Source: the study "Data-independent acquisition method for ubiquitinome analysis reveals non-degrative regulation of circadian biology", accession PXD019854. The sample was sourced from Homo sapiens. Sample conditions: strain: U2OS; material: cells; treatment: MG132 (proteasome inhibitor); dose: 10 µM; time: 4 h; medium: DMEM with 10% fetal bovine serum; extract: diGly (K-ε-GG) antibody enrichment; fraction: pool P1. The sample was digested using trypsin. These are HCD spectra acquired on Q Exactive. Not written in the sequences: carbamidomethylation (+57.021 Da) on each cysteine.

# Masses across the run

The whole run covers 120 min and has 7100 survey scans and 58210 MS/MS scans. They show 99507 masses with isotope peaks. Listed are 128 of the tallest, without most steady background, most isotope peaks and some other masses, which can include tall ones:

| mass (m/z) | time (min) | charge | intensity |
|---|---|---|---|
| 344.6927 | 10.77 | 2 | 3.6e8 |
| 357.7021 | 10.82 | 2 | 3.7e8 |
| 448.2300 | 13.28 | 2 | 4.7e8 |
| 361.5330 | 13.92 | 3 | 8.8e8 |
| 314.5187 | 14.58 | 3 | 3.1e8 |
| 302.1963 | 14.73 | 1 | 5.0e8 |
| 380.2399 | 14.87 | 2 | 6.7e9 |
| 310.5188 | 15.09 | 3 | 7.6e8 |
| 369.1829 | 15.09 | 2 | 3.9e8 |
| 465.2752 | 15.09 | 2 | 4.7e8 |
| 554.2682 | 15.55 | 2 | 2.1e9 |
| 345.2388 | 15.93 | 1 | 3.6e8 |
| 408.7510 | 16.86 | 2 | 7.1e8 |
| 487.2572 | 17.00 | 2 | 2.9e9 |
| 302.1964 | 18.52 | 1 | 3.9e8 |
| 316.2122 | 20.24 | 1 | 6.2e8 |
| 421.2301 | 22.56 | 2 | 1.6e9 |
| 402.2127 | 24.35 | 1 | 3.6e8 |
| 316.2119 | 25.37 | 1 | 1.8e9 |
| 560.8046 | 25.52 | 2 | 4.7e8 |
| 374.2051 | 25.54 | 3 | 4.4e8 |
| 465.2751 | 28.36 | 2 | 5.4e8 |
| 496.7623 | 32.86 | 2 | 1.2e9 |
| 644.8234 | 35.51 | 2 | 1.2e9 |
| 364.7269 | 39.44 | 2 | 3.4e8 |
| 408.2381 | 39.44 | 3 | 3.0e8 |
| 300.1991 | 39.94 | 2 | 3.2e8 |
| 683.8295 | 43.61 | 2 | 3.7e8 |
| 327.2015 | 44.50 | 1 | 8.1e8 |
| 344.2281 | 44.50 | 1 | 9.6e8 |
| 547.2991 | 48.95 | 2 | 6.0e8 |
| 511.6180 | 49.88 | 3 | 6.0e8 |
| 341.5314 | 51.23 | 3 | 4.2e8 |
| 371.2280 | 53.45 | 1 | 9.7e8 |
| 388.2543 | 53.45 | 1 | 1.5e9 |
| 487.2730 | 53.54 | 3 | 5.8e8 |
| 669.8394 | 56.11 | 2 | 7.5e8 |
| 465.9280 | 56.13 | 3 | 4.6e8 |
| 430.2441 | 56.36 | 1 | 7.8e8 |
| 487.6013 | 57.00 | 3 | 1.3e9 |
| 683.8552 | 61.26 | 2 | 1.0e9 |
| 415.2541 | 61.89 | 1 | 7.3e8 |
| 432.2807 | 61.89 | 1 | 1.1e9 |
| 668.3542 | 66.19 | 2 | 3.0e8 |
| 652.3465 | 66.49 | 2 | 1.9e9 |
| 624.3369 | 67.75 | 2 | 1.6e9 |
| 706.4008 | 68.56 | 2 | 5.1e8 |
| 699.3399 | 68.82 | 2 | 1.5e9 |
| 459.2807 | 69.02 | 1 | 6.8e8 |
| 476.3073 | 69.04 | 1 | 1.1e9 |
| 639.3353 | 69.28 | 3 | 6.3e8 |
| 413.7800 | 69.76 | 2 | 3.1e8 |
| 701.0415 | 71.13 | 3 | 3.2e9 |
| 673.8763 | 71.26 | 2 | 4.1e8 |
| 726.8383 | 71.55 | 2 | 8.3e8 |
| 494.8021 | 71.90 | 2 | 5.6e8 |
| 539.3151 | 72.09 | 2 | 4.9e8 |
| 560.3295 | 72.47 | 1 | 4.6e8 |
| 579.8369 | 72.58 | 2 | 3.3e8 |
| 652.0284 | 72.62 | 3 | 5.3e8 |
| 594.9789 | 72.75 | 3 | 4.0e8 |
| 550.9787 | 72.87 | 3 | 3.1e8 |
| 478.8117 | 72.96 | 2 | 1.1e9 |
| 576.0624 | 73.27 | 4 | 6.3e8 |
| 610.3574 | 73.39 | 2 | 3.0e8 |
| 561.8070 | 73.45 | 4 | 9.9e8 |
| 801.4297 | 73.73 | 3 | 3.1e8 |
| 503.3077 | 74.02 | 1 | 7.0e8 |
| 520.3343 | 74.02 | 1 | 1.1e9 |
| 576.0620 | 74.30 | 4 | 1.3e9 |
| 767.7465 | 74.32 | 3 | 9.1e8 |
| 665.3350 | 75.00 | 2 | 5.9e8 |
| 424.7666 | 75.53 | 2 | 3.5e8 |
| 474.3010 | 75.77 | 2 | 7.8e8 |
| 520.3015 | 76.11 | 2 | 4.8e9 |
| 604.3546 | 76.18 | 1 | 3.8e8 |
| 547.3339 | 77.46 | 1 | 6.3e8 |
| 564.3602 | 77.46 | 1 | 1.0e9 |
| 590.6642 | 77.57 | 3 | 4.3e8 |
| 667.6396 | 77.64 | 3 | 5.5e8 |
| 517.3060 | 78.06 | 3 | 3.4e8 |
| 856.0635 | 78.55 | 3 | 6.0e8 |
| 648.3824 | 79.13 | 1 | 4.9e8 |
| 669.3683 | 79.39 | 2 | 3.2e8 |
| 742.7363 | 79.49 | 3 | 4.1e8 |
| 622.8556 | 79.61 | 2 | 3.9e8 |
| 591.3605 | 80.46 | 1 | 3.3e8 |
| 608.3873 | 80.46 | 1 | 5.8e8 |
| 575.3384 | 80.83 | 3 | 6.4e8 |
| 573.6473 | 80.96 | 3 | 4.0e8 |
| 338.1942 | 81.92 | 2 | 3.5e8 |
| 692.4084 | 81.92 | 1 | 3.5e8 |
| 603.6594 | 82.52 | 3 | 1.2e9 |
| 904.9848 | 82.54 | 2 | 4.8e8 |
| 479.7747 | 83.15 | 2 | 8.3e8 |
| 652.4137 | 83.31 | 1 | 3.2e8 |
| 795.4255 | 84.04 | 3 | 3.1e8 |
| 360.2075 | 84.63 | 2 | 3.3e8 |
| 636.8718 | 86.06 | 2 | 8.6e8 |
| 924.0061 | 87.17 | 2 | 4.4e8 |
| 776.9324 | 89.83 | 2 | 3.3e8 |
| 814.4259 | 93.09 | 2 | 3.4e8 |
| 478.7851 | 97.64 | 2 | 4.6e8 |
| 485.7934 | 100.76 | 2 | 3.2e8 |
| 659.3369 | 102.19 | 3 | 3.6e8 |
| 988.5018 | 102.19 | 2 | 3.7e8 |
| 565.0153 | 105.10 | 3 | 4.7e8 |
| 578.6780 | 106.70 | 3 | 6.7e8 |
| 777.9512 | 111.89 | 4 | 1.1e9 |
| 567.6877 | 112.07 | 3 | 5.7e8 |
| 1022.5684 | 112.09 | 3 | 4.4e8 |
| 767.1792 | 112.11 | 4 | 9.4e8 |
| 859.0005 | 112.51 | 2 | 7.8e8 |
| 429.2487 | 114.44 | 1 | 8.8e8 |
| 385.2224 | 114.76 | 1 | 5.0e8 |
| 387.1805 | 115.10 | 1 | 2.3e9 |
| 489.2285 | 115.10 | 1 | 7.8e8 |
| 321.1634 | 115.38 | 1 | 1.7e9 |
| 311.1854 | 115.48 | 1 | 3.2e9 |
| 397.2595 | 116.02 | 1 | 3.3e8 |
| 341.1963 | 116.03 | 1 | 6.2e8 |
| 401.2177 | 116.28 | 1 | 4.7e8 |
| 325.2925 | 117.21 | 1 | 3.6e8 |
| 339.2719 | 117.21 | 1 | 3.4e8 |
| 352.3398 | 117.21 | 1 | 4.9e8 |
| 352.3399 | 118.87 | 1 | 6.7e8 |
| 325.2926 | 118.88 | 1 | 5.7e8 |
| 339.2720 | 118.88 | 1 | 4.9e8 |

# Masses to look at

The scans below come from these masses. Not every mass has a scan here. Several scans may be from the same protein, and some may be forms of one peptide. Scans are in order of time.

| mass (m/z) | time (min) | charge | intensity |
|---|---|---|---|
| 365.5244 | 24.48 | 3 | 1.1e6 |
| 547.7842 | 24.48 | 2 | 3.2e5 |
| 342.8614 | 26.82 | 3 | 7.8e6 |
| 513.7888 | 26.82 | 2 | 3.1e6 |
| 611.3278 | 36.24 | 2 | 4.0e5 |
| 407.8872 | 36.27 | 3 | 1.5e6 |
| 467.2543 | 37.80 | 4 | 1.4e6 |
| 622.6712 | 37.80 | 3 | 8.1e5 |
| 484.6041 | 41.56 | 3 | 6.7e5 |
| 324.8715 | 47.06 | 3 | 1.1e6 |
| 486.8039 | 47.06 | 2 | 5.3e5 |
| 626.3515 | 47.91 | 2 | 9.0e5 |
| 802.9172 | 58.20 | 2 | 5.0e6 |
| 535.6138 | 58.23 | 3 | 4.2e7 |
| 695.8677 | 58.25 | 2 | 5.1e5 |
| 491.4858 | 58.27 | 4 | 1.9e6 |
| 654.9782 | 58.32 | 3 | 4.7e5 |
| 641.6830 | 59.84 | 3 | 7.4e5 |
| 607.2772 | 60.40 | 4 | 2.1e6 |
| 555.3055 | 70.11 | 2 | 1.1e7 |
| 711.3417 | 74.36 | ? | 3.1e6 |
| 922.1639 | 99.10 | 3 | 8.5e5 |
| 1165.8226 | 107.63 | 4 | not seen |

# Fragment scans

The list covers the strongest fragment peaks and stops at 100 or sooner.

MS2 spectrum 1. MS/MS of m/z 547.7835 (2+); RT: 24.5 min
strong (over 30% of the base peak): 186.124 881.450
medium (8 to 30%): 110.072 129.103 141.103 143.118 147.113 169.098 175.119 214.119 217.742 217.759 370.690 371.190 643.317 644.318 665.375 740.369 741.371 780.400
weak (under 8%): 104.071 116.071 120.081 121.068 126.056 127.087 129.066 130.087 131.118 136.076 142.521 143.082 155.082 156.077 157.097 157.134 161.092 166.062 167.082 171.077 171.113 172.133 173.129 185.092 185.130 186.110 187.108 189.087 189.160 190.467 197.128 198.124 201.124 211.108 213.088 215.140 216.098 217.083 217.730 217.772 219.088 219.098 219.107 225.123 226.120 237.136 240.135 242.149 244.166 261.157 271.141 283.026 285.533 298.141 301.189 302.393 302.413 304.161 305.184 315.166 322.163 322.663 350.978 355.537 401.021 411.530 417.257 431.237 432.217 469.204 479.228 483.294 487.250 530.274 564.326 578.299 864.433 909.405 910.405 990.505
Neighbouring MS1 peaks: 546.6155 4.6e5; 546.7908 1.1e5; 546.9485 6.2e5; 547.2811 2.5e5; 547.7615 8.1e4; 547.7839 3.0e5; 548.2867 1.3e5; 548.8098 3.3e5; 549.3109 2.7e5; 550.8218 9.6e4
Ions assigned: 175.119 is y1 | 417.257 is y2 | 564.326 is y3 | 665.375 is y4 | 780.400 is y5 | 881.450 is y6 | 214.119 is b2 | 315.166 is b3 | 298.141 is b3-NH3 | 186.124 is a2 | 120.081 is F immonium
Possible peptides:
- NVTDTFK[+114.0429]R (confidence 0.99)

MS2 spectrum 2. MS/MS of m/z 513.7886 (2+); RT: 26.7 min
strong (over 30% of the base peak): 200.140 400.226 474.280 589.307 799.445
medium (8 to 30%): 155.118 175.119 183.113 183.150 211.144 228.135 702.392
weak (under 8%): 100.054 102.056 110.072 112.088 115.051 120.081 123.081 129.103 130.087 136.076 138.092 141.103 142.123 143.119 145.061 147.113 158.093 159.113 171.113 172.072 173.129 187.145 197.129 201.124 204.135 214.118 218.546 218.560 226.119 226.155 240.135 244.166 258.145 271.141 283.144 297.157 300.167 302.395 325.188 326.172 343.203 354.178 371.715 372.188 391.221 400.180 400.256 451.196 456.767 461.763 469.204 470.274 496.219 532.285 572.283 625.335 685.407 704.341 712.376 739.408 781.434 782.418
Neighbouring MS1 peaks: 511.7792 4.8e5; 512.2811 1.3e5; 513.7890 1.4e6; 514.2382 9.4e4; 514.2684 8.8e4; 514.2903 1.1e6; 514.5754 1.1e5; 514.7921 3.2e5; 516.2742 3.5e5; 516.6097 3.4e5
Ions assigned: 175.119 is y1 | 474.280 is y3 | 589.307 is y4 | 702.392 is y5 | 799.445 is y6 | 400.226 is y6(2+) | 456.767 is y7(2+) | 228.135 is b2 | 325.188 is b3 | 158.093 is y1-NH3 | 572.283 is y4-NH3 | 781.434 is y6-H2O | 782.418 is y6-NH3 | 391.221 is y6-H2O(2+) | 200.140 is a2 | 183.150 is int(LP-CO) | 211.144 is int(LP) | 300.167 is int(GK[+114.0429]) | 326.172 is int(PLD) | 625.335 is int(PLDGK[+114.0429]) | 112.088 is R-NH3 immonium
Possible peptides:
- NLPLDGK[+114.0429]R (confidence 0.95)

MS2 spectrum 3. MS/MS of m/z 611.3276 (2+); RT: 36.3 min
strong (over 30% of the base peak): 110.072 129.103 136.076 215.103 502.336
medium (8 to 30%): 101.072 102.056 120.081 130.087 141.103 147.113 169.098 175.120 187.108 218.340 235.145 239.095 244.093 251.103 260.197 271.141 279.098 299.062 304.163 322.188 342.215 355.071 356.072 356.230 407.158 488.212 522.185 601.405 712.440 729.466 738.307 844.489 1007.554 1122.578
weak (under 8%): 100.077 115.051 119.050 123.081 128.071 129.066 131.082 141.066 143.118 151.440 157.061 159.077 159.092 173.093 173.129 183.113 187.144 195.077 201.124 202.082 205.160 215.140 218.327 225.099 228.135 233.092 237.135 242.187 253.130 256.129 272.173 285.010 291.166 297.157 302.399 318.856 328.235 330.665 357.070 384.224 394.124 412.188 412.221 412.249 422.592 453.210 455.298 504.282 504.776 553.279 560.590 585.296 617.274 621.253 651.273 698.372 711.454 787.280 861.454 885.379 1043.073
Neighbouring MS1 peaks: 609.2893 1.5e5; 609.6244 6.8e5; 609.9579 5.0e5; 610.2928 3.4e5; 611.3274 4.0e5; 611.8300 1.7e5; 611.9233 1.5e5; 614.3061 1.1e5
Ions assigned: 147.113 is y1 | 260.197 is y2 | 502.336 is y3 | 601.405 is y4 | 729.466 is y5 | 844.489 is y6 | 1007.554 is y7 | 504.282 is y7(2+) | 1122.578 is y8 | 215.103 is b2 | 621.253 is b5 | 129.103 is y1-H2O | 130.087 is y1-NH3 | 242.187 is y2-H2O | 712.440 is y5-NH3 | 553.279 is y8-NH3(2+) | 187.108 is a2 | 394.124 is int(DYD) | 407.158 is int(YDQ) | 455.298 is int(VK[+114.0429]I) | 522.185 is int(DYDQ) | 585.296 is int(DQVK[+114.0429]) | 101.072 is Q immonium | 136.076 is Y immonium
Possible peptides:
- VDYDQVK[+114.0429]IK (confidence 0.99)

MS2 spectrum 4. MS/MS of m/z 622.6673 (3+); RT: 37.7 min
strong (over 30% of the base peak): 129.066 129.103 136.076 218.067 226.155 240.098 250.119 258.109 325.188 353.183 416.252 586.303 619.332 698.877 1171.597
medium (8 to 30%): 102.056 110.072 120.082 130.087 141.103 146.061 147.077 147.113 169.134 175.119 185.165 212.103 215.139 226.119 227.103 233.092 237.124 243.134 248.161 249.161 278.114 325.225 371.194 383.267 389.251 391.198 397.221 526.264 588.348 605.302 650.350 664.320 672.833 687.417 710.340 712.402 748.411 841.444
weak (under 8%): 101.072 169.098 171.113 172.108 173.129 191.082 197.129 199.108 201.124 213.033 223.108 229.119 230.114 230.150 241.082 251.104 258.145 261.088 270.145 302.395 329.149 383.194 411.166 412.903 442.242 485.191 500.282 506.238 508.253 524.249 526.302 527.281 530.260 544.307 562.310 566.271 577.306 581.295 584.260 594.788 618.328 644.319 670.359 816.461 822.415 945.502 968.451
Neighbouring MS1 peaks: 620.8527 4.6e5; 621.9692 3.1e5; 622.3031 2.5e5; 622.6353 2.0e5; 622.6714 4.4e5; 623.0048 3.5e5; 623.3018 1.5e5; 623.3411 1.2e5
Ions assigned: 147.113 is y1 | 389.251 is y2 | 588.348 is y4 | 687.417 is y5 | 816.461 is y6 | 945.502 is y7 | 1171.597 is y9 | 586.303 is y9(2+) | 650.350 is y10(2+) | 698.877 is y11(2+) | 748.411 is y12(2+) | 258.109 is b2 | 371.194 is b3 | 129.103 is y1-H2O | 130.087 is y1-NH3 | 500.282 is y3-NH3 | 240.098 is b2-H2O | 241.082 is b2-NH3 | 353.183 is b3-H2O | 581.295 is b10-H2O(2+) | 102.056 is a1 | 230.114 is a2 | 325.225 is int(VPK) | 442.242 is int(AQK[+114.0429]) | 485.191 is int(PEEE) | 584.260 is int(PEEEV) | 710.340 is int(PKPEEE) | 101.072 is Q immonium
Possible peptides:
- EQIVPKPEEEVAQK[+114.0429]K (confidence 0.90)

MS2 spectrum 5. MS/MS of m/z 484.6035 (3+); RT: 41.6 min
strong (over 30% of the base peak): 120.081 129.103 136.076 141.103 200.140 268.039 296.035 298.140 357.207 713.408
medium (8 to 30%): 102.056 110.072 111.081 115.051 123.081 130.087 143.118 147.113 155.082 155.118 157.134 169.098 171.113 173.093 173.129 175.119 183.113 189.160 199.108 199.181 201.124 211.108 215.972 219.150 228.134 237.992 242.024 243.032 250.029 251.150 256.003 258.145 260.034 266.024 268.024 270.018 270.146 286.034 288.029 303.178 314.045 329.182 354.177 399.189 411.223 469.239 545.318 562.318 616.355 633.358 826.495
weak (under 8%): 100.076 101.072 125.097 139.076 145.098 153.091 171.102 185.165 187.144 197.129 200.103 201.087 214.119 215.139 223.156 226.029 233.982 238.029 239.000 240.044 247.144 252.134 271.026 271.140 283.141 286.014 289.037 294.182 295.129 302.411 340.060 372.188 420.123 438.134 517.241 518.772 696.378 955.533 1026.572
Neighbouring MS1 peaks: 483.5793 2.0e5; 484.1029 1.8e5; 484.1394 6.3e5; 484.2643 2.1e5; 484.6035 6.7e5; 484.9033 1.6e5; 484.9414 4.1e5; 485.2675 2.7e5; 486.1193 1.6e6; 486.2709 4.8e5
Ions assigned: 175.119 is y1 | 303.178 is y2 | 545.318 is y3 | 616.355 is y4 | 713.408 is y5 | 357.207 is y5(2+) | 826.495 is y6 | 955.533 is y7 | 1026.572 is y8 | 562.318 is y9(2+) | 228.134 is b2 | 329.182 is b3 | 696.378 is y5-NH3 | 211.108 is b2-NH3 | 200.140 is a2 | 252.134 is int(TPA-H2O) | 270.146 is int(TPA) | 298.140 is int(PAE) | 399.189 is int(TPAE) | 411.223 is int(PAEL) | 101.072 is Q immonium | 102.056 is E immonium
Possible peptides:
- NLTPAELPAK[+114.0429]QR (confidence 0.99)

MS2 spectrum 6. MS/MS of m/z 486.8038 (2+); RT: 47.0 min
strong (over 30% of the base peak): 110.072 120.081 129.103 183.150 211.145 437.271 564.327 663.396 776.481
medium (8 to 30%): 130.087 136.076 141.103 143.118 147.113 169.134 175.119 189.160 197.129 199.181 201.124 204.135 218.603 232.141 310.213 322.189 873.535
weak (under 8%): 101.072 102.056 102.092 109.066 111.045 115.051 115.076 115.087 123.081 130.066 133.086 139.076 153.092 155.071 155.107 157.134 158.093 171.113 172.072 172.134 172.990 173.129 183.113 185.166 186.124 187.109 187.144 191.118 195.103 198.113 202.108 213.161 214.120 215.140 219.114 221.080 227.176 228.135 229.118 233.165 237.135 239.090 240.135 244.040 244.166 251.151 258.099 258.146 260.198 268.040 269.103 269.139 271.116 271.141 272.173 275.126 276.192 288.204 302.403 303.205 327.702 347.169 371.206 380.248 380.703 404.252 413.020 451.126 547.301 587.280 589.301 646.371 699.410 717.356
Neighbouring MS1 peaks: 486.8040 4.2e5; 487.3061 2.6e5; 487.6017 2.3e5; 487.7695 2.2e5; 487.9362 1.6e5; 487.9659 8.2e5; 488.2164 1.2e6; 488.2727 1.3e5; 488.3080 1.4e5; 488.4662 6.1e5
Ions assigned: 175.119 is y1 | 322.189 is y2 | 564.327 is y3 | 663.396 is y4 | 776.481 is y5 | 873.535 is y6 | 437.271 is y6(2+) | 197.129 is b2 | 310.213 is b3 | 158.093 is y1-NH3 | 547.301 is y3-NH3 | 646.371 is y4-NH3 | 169.134 is a2 | 183.150 is int(PI-CO) | 185.166 is int(IV-CO) | 211.145 is int(PI) | 213.161 is int(IV) | 120.081 is F immonium
Possible peptides:
- VPIVK[+114.0429]FR (confidence 0.99)

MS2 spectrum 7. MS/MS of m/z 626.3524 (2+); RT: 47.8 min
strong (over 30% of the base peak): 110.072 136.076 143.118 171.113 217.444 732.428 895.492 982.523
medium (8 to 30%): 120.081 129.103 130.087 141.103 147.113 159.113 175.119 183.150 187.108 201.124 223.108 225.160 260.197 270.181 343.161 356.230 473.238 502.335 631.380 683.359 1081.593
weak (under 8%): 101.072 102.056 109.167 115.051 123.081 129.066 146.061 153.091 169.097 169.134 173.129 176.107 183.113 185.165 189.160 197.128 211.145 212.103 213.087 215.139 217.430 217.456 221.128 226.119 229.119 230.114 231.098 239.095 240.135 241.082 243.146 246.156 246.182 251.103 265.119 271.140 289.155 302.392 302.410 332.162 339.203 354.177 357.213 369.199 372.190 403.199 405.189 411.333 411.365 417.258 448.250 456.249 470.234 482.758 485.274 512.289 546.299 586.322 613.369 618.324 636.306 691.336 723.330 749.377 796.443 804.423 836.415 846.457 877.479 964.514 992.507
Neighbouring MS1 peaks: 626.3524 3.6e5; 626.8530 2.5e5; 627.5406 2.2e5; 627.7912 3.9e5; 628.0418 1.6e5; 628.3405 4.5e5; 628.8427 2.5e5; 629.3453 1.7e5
Ions assigned: 147.113 is y1 | 260.197 is y2 | 502.335 is y3 | 631.380 is y4 | 732.428 is y5 | 895.492 is y6 | 448.250 is y6(2+) | 982.523 is y7 | 1081.593 is y8 | 171.113 is b2 | 270.181 is b3 | 357.213 is b4 | 992.507 is b8 | 129.103 is y1-H2O | 130.087 is y1-NH3 | 613.369 is y4-H2O | 877.479 is y6-H2O | 964.514 is y7-H2O | 482.758 is y7-H2O(2+) | 339.203 is b4-H2O | 143.118 is a2 | 159.113 is int(VS-CO) | 169.097 is int(VS-H2O) | 187.108 is int(VS) | 213.087 is int(TE-H2O) | 223.108 is int(SY-CO) | 231.098 is int(TE) | 251.103 is int(SY) | 265.119 is int(YT) | 354.177 is int(EK[+114.0429]-H2O) | 356.230 is int(K[+114.0429]L) | 372.190 is int(EK[+114.0429]) | 473.238 is int(TEK[+114.0429]) | 485.274 is int(EK[+114.0429]L) | 586.322 is int(TEK[+114.0429]L) | 102.056 is E immonium | 136.076 is Y immonium
Possible peptides:
- GIVSYTEK[+114.0429]LK (confidence 0.99)

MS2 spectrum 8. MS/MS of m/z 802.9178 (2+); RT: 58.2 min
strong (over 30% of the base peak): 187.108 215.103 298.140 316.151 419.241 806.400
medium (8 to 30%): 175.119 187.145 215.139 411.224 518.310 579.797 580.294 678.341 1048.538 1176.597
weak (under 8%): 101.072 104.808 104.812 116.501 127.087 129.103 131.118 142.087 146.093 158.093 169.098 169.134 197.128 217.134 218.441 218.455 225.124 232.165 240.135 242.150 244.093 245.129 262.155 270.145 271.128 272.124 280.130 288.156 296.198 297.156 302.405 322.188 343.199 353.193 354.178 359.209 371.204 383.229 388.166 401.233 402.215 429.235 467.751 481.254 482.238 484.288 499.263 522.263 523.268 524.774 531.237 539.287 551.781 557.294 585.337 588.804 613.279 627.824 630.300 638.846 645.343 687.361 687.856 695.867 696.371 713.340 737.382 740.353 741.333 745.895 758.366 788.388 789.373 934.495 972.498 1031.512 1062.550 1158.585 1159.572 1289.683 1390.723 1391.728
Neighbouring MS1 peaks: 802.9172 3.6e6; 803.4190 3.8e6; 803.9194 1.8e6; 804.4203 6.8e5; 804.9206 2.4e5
Ions assigned: 175.119 is y1 | 322.188 is y2 | 419.241 is y3 | 518.310 is y4 | 678.341 is y5 | 806.400 is y6 | 1048.538 is y7 | 524.774 is y7(2+) | 1176.597 is y8 | 588.804 is y8(2+) | 1289.683 is y9 | 645.343 is y9(2+) | 1390.723 is y10 | 695.867 is y10(2+) | 215.103 is b2 | 316.151 is b3 | 429.235 is b4 | 557.294 is b5 | 158.093 is y1-NH3 | 401.233 is y3-H2O | 402.215 is y3-NH3 | 789.373 is y6-NH3 | 1031.512 is y7-NH3 | 1159.572 is y8-NH3 | 580.294 is y8-NH3(2+) | 687.361 is y10-NH3(2+) | 298.140 is b3-H2O | 411.224 is b4-H2O | 539.287 is b5-H2O | 187.108 is a2 | 288.156 is a3 | 169.134 is int(VP-CO) | 187.145 is int(TL-CO) | 197.128 is int(VP) | 215.139 is int(TL) | 217.134 is int(PF-CO) | 242.150 is int(LQ) | 245.129 is int(PF) | 343.199 is int(TLQ) | 371.204 is int(QK[+114.0429]) | 388.166 is int(QCV) | 484.288 is int(LQK[+114.0429]) | 499.263 is int(QK[+114.0429]Q) | 531.237 is int(K[+114.0429]QC) | 585.337 is int(TLQK[+114.0429]) | 630.300 is int(K[+114.0429]QCV) | 101.072 is Q immonium | 1391.728 is y10+i
Possible peptides:
- DVTLQK[+114.0429]QCVPFR (confidence 0.99)

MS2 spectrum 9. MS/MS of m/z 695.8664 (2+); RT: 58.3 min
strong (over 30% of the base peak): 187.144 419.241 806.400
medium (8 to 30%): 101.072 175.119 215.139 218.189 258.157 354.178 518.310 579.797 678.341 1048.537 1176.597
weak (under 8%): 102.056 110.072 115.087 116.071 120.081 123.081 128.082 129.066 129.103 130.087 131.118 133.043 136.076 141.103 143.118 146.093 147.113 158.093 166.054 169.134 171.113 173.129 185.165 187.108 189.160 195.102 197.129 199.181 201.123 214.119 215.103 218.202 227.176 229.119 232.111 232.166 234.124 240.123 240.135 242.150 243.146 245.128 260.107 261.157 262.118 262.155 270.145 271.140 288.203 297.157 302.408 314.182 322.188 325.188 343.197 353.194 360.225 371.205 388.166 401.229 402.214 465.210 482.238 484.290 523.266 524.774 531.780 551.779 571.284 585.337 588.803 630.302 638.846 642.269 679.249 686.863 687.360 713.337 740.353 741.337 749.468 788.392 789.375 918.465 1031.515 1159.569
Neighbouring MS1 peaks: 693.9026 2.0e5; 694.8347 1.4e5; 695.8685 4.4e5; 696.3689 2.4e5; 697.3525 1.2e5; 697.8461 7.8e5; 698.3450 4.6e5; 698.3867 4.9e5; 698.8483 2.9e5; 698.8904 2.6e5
Compared with scan 8, this peptide measures about 214.10 Da lighter. The peaks in common include that scan's y3, y4, y5, y6, y7, y7(2+), y8 and y8(2+). Shifted by that mass: that scan's b4 to 215.139 (b2 here), b5 to 343.197 (b3 here).
Ions assigned: 175.119 is y1 | 322.188 is y2 | 419.241 is y3 | 518.310 is y4 | 678.341 is y5 | 806.400 is y6 | 1048.537 is y7 | 524.774 is y7(2+) | 1176.597 is y8 | 588.803 is y8(2+) | 215.139 is b2 | 343.197 is b3 | 585.337 is b4 | 158.093 is y1-NH3 | 401.229 is y3-H2O | 402.214 is y3-NH3 | 789.375 is y6-NH3 | 1031.515 is y7-NH3 | 1159.569 is y8-NH3 | 197.129 is b2-H2O | 325.188 is b3-H2O | 187.144 is a2 | 686.863 is precursor-H2O(2+) | 687.360 is precursor-NH3(2+) | 232.111 is int(CV-CO) | 242.150 is int(LQ) | 245.128 is int(PF) | 260.107 is int(CV) | 371.205 is int(QK[+114.0429]) | 388.166 is int(QCV) | 484.290 is int(LQK[+114.0429]) | 630.302 is int(K[+114.0429]QCV) | 101.072 is Q immonium | 120.081 is F immonium | 133.043 is C(cam) immonium
Possible peptides:
- TLQK[+114.0429]QCVPFR (confidence 0.99)

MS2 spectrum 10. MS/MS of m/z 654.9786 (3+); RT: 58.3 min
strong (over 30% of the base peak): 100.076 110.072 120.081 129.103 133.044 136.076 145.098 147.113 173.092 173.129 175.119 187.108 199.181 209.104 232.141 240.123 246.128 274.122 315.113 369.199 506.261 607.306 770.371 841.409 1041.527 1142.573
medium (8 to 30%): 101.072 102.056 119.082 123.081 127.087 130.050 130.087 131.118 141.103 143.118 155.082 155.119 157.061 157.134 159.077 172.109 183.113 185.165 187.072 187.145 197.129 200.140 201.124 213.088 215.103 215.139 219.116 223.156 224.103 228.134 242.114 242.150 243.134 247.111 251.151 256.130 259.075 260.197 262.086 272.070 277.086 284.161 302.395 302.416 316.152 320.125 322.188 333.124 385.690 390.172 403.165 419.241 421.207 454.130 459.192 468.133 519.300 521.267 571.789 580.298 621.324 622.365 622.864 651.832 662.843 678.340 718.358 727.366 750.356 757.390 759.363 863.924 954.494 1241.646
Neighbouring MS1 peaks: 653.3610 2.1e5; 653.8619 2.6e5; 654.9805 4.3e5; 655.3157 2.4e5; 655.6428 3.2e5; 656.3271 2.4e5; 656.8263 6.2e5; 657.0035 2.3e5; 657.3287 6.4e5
Ions assigned: 175.119 is y1 | 232.141 is y2 | 369.199 is y3 | 506.261 is y4 | 607.306 is y5 | 770.371 is y6 | 385.690 is y6(2+) | 841.409 is y7 | 421.207 is y7(2+) | 954.494 is y8 | 1041.527 is y9 | 521.267 is y9(2+) | 1142.573 is y10 | 571.789 is y10(2+) | 1241.646 is y11 | 621.324 is y11(2+) | 759.363 is y13(2+) | 173.092 is b2 | 333.124 is b3 | 727.366 is y13-CH4SO(2+) | 750.356 is y13-H2O(2+) | 155.082 is b2-H2O | 315.113 is b3-H2O | 145.098 is a2 | 390.172 is int(IEM[+15.9949]) | 403.165 is int(CIE) | 102.056 is E immonium | 110.072 is H immonium | 133.044 is C(cam) immonium | 136.076 is Y immonium
Possible peptides:
- ATCIEM[+15.9949]VTSLAYTHHGR (confidence 0.99)

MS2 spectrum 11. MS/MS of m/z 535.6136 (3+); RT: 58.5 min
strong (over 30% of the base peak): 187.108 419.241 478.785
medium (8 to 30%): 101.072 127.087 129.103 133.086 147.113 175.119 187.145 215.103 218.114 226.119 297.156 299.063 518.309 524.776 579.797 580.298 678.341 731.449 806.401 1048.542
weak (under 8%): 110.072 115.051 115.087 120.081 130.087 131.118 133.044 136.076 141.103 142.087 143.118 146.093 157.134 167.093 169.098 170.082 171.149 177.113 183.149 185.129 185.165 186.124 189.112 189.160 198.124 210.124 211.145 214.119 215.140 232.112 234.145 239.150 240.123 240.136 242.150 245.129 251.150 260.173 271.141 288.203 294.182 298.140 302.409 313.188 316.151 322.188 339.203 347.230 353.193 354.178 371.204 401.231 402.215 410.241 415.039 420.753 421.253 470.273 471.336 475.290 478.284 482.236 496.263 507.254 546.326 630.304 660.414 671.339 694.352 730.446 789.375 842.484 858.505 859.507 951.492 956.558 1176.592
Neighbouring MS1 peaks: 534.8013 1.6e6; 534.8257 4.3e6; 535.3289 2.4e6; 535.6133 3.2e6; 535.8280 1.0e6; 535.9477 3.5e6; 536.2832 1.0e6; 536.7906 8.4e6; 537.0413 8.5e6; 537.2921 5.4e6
The same neutral mass as scan 8, at another charge and at about the same time. The peaks in common include scan 8's y2, y3, y4, y5, y6, y7, y7(2+) and y8.
Ions assigned: 175.119 is y1 | 322.188 is y2 | 419.241 is y3 | 210.124 is y3(2+) | 518.309 is y4 | 678.341 is y5 | 806.401 is y6 | 1048.542 is y7 | 524.776 is y7(2+) | 1176.592 is y8 | 215.103 is b2 | 316.151 is b3 | 401.231 is y3-H2O | 402.215 is y3-NH3 | 789.375 is y6-NH3 | 298.140 is b3-H2O | 187.108 is a2 | 187.145 is int(TL-CO) | 215.140 is int(TL) | 242.150 is int(LQ) | 245.129 is int(PF) | 371.204 is int(QK[+114.0429]) | 630.304 is int(K[+114.0429]QCV) | 101.072 is Q immonium | 120.081 is F immonium | 133.044 is C(cam) immonium
Possible peptides:
- DVTLQK[+114.0429]QCVPFR (confidence 0.99)

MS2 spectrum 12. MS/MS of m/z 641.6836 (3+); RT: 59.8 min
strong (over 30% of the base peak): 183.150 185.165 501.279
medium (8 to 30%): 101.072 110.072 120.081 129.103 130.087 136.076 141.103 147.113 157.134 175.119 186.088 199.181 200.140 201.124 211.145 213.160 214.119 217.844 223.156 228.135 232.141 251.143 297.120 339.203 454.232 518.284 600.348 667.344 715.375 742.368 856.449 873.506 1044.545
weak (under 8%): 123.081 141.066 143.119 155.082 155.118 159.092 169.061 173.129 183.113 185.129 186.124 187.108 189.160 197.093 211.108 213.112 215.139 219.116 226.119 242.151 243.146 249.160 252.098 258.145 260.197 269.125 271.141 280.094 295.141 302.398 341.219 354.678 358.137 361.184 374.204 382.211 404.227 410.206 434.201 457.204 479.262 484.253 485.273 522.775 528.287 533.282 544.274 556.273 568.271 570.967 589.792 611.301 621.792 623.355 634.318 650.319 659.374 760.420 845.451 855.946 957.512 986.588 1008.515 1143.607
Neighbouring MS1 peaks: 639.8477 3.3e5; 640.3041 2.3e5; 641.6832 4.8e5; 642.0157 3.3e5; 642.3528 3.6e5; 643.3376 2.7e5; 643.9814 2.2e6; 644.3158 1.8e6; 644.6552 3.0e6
Ions assigned: 175.119 is y1 | 404.227 is y3 | 501.279 is y4 | 251.143 is y4(2+) | 600.348 is y5 | 715.375 is y6 | 957.512 is y7 | 479.262 is y7(2+) | 1044.545 is y8 | 522.775 is y8(2+) | 1143.607 is y9 | 855.946 is y14(2+) | 570.967 is y14(3+) | 213.160 is b2 | 484.253 is y4-NH3 | 742.368 is y12-NH3(2+) | 185.165 is a2 | 339.203 is int(PIQ) | 358.137 is int(QDN) | 454.232 is int(PIQD) | 457.204 is int(QDNV) | 544.274 is int(VSK[+114.0429]D) | 568.271 is int(PIQDN) | 667.344 is int(PIQDNV) | 101.072 is Q immonium | 856.449 is y14(2+)+i
Possible peptides:
- VLPIQDNVSK[+114.0429]DVPQTR (confidence 0.99)

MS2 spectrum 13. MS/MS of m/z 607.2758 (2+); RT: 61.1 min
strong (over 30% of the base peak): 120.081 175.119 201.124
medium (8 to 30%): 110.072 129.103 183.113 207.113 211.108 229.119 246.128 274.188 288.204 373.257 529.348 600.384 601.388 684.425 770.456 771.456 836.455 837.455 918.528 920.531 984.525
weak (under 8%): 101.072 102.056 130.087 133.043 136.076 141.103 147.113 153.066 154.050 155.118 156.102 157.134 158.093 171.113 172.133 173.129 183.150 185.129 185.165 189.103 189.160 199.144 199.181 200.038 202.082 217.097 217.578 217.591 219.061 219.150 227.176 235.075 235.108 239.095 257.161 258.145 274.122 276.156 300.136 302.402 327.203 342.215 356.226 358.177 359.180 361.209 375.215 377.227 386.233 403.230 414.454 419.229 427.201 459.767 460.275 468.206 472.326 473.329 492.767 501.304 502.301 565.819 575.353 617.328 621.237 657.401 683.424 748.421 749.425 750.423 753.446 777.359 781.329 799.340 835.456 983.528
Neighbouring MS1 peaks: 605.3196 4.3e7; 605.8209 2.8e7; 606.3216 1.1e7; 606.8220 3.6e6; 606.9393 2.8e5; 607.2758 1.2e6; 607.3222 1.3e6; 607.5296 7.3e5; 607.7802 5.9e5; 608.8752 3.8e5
Ions assigned: none made
Possible peptides: no confident match

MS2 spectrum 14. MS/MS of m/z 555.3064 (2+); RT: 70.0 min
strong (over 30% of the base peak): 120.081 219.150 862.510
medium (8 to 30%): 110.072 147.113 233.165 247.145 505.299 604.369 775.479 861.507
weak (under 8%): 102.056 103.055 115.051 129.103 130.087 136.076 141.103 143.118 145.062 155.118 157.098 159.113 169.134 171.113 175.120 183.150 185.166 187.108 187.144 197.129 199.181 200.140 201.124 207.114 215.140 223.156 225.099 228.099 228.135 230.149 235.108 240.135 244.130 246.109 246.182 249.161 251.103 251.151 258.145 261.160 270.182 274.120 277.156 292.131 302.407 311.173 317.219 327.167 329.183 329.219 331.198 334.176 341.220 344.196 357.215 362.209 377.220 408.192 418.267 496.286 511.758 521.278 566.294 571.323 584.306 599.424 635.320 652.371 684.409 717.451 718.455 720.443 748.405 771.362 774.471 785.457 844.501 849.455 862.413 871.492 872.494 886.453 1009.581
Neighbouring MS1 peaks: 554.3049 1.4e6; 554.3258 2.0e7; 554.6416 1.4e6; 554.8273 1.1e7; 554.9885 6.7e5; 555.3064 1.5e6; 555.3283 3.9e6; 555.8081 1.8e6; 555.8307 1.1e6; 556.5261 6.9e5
Ions assigned: 147.113 is y1 | 408.192 is y3 | 521.278 is y4 | 635.320 is y5 | 748.405 is y6 | 261.160 is b2 | 362.209 is b3 | 849.455 is b7 | 129.103 is y1-H2O | 130.087 is y1-NH3 | 244.130 is y2-NH3 | 785.457 is y7-CH4SO | 344.196 is b3-H2O | 571.323 is b5-H2O | 684.409 is b6-H2O | 233.165 is a2 | 311.173 is int(TIN-H2O) | 329.183 is int(TIN) | 341.220 is int(INI) | 120.081 is F immonium
Possible peptides:
- FLTINIM[+15.9949]NK (confidence 0.99)

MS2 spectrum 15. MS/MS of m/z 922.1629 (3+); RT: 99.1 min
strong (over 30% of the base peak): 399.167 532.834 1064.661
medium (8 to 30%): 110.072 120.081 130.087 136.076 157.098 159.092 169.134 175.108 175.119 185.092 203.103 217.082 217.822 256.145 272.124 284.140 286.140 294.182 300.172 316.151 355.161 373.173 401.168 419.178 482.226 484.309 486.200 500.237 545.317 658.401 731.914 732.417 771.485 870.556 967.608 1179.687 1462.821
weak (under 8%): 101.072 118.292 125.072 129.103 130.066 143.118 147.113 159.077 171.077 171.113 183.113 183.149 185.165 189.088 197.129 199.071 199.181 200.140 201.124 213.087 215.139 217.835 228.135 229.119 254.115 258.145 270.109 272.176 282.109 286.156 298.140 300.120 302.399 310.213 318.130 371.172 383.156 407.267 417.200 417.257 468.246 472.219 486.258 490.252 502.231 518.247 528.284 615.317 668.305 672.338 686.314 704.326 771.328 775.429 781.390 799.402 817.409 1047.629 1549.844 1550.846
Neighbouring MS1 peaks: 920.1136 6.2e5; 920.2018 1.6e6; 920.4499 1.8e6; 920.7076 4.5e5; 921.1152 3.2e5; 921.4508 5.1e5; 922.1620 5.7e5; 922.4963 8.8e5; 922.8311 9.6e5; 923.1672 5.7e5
Ions assigned: 175.119 is y1 | 417.257 is y2 | 545.317 is y3 | 658.401 is y4 | 771.485 is y5 | 870.556 is y6 | 967.608 is y7 | 484.309 is y7(2+) | 1064.661 is y8 | 532.834 is y8(2+) | 1179.687 is y9 | 1462.821 is y11 | 731.914 is y11(2+) | 1549.844 is y12 | 775.429 is y12(2+) | 203.103 is b2 | 419.178 is b4 | 518.247 is b5 | 704.326 is b6 | 817.409 is b7 | 1047.629 is y8-NH3 | 185.092 is b2-H2O | 272.124 is b3-H2O | 401.168 is b4-H2O | 500.237 is b5-H2O | 686.314 is b6-H2O | 799.402 is b7-H2O | 175.108 is a2 | 490.252 is a5 | 143.118 is int(GL-CO) | 169.134 is int(PV-CO) | 171.077 is int(TS-H2O) | 171.113 is int(GL) | 183.113 is int(LS-H2O) | 189.088 is int(TS) | 197.129 is int(PV) | 199.071 is int(SE-H2O) | 201.124 is int(LS) | 213.087 is int(DP) | 217.082 is int(SE) | 229.119 is int(EV) | 256.145 is int(PW-CO) | 258.145 is int(GLS) | 272.176 is int(WL-CO) | 284.140 is int(PW) | 286.140 is int(IDG) | 286.156 is int(VW) | 294.182 is int(PPV) | 298.140 is int(SEV-H2O) | 300.120 is int(TSE-H2O) | 300.172 is int(WL) | 310.213 is int(PVL) | 316.151 is int(SEV) | 318.130 is int(TSE) | 371.172 is int(SPW) | 373.173 is int(DGLS) | 399.167 is int(PWD) | 407.267 is int(PPVL) | 417.200 is int(TSEV) | 486.200 is int(SPWD) | 502.231 is int(SEVW) | 528.284 is int(EVWL) | 101.072 is Q immonium | 159.092 is W immonium | 732.417 is y11(2+)+i | 1550.846 is y12+i
Possible peptides:
- TTSEVWLIDGLSPWDPPVLIQK[+114.0429]R (confidence 0.99)

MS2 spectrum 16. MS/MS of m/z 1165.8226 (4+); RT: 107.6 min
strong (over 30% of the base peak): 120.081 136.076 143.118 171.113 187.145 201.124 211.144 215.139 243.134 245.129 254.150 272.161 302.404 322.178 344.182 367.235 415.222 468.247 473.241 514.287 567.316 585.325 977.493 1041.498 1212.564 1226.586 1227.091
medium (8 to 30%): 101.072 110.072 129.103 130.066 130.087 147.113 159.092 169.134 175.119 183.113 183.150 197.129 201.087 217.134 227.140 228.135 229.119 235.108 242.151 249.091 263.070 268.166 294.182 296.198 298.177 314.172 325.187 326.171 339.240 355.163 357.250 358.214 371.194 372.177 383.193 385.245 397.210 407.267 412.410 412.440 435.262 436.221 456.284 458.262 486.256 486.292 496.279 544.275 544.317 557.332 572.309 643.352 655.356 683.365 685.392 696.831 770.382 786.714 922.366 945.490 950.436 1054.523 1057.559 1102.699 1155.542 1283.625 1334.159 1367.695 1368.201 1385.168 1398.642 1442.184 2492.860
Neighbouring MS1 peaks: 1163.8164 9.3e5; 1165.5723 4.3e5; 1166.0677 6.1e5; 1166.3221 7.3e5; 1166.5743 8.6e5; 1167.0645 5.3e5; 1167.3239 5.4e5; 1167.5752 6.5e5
Ions assigned: 147.113 is y1 | 655.356 is y4 | 770.382 is y5 | 1041.498 is y8 | 1155.542 is y9 | 1212.564 is y10 | 1398.642 is y11 | 1226.586 is y20(2+) | 171.113 is b2 | 272.161 is b3 | 385.245 is b4 | 514.287 is b5 | 585.325 is b6 | 1057.559 is b10 | 129.103 is y1-H2O | 130.087 is y1-NH3 | 254.150 is b3-H2O | 367.235 is b4-H2O | 496.279 is b5-H2O | 567.316 is b6-H2O | 143.118 is a2 | 357.250 is a4 | 486.292 is a5 | 557.332 is a6 | 314.172 is int(LEA) | 326.171 is int(TLE-H2O) | 344.182 is int(TLE) | 358.214 is int(PFL) | 372.177 is int(LEE) | 415.222 is int(TLEA) | 473.241 is int(PFLD) | 572.309 is int(PFLDV) | 683.365 is int(PLTLEE) | 685.392 is int(PFLDVL) | 110.072 is H immonium | 120.081 is F immonium | 159.092 is W immonium | 1227.091 is y20(2+)+i
Possible peptides:
- AVTLEAPFLDVLNTM[+15.9949]M[+15.9949]DTTLPLTLEELEEWGNPSSDEK[+114.0429]HK (confidence 0.90)

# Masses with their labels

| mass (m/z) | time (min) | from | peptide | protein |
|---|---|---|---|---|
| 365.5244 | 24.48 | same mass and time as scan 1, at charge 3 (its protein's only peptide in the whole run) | NVTDTFK[+114.0429]R | ADGRB2 (or a close relative) (rests on one peptide) |
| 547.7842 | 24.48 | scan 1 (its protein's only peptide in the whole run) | NVTDTFK[+114.0429]R | ADGRB2 (or a close relative) (rests on one peptide) |
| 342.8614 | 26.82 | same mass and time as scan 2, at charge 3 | NLPLDGK[+114.0429]R | TENT2 |
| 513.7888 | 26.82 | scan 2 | NLPLDGK[+114.0429]R | TENT2 |
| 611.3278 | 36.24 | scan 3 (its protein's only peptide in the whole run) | VDYDQVK[+114.0429]IK | MAPKAPK3 (rests on one peptide) |
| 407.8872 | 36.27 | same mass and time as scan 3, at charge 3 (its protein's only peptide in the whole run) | VDYDQVK[+114.0429]IK | MAPKAPK3 (rests on one peptide) |
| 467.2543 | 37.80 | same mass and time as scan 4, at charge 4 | EQIVPKPEEEVAQK[+114.0429]K | RPL17 |
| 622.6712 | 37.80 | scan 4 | EQIVPKPEEEVAQK[+114.0429]K | RPL17 |
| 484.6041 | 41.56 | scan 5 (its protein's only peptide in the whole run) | NLTPAELPAK[+114.0429]QR | SMUG1 (rests on one peptide) |
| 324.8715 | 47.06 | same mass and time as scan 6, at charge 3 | VPIVK[+114.0429]FR | TENT2 |
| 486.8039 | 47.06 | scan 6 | VPIVK[+114.0429]FR | TENT2 |
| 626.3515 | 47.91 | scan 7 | GIVSYTEK[+114.0429]LK | PREPL |
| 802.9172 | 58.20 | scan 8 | DVTLQK[+114.0429]QCVPFR | RPL17 |
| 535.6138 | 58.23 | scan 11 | DVTLQK[+114.0429]QCVPFR | RPL17 |
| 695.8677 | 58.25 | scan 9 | TLQK[+114.0429]QCVPFR | RPL17 |
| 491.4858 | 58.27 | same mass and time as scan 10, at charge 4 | ATCIEM[+15.9949]VTSLAYTHHGR | PSMD5 |
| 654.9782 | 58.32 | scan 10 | ATCIEM[+15.9949]VTSLAYTHHGR | PSMD5 |
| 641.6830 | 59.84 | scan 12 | VLPIQDNVSK[+114.0429]DVPQTR | FAM114A2 |
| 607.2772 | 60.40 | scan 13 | not assigned | - |
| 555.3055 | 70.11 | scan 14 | FLTINIM[+15.9949]NK | PREPL |
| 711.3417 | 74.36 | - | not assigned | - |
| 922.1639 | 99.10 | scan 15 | TTSEVWLIDGLSPWDPPVLIQK[+114.0429]R | PREPL |
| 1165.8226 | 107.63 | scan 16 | AVTLEAPFLDVLNTM[+15.9949]M[+15.9949]DTTLPLTLEELEEWGNPSSDEK[+114.0429]HK | PREPL |

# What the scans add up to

- Scans 2 and 6: 2 peptides of Poly(A) RNA polymerase GLD2 (TENT2, Q6PIY7). These scans cover residues 83-90 and 264-270 of its 484 residues.
- Scans 4, 8, 9 and 11: 3 peptides of Large ribosomal subunit protein uL22 (RPL17, P18621). These scans cover residues 50-61 and 154-168 of its 184 residues.
- Scans 7, 14, 15 and 16: 4 peptides of Prolyl endopeptidase-like (PREPL, Q4J6C6). These scans cover residues 264-295, 578-617 and 652-661 of its 727 residues.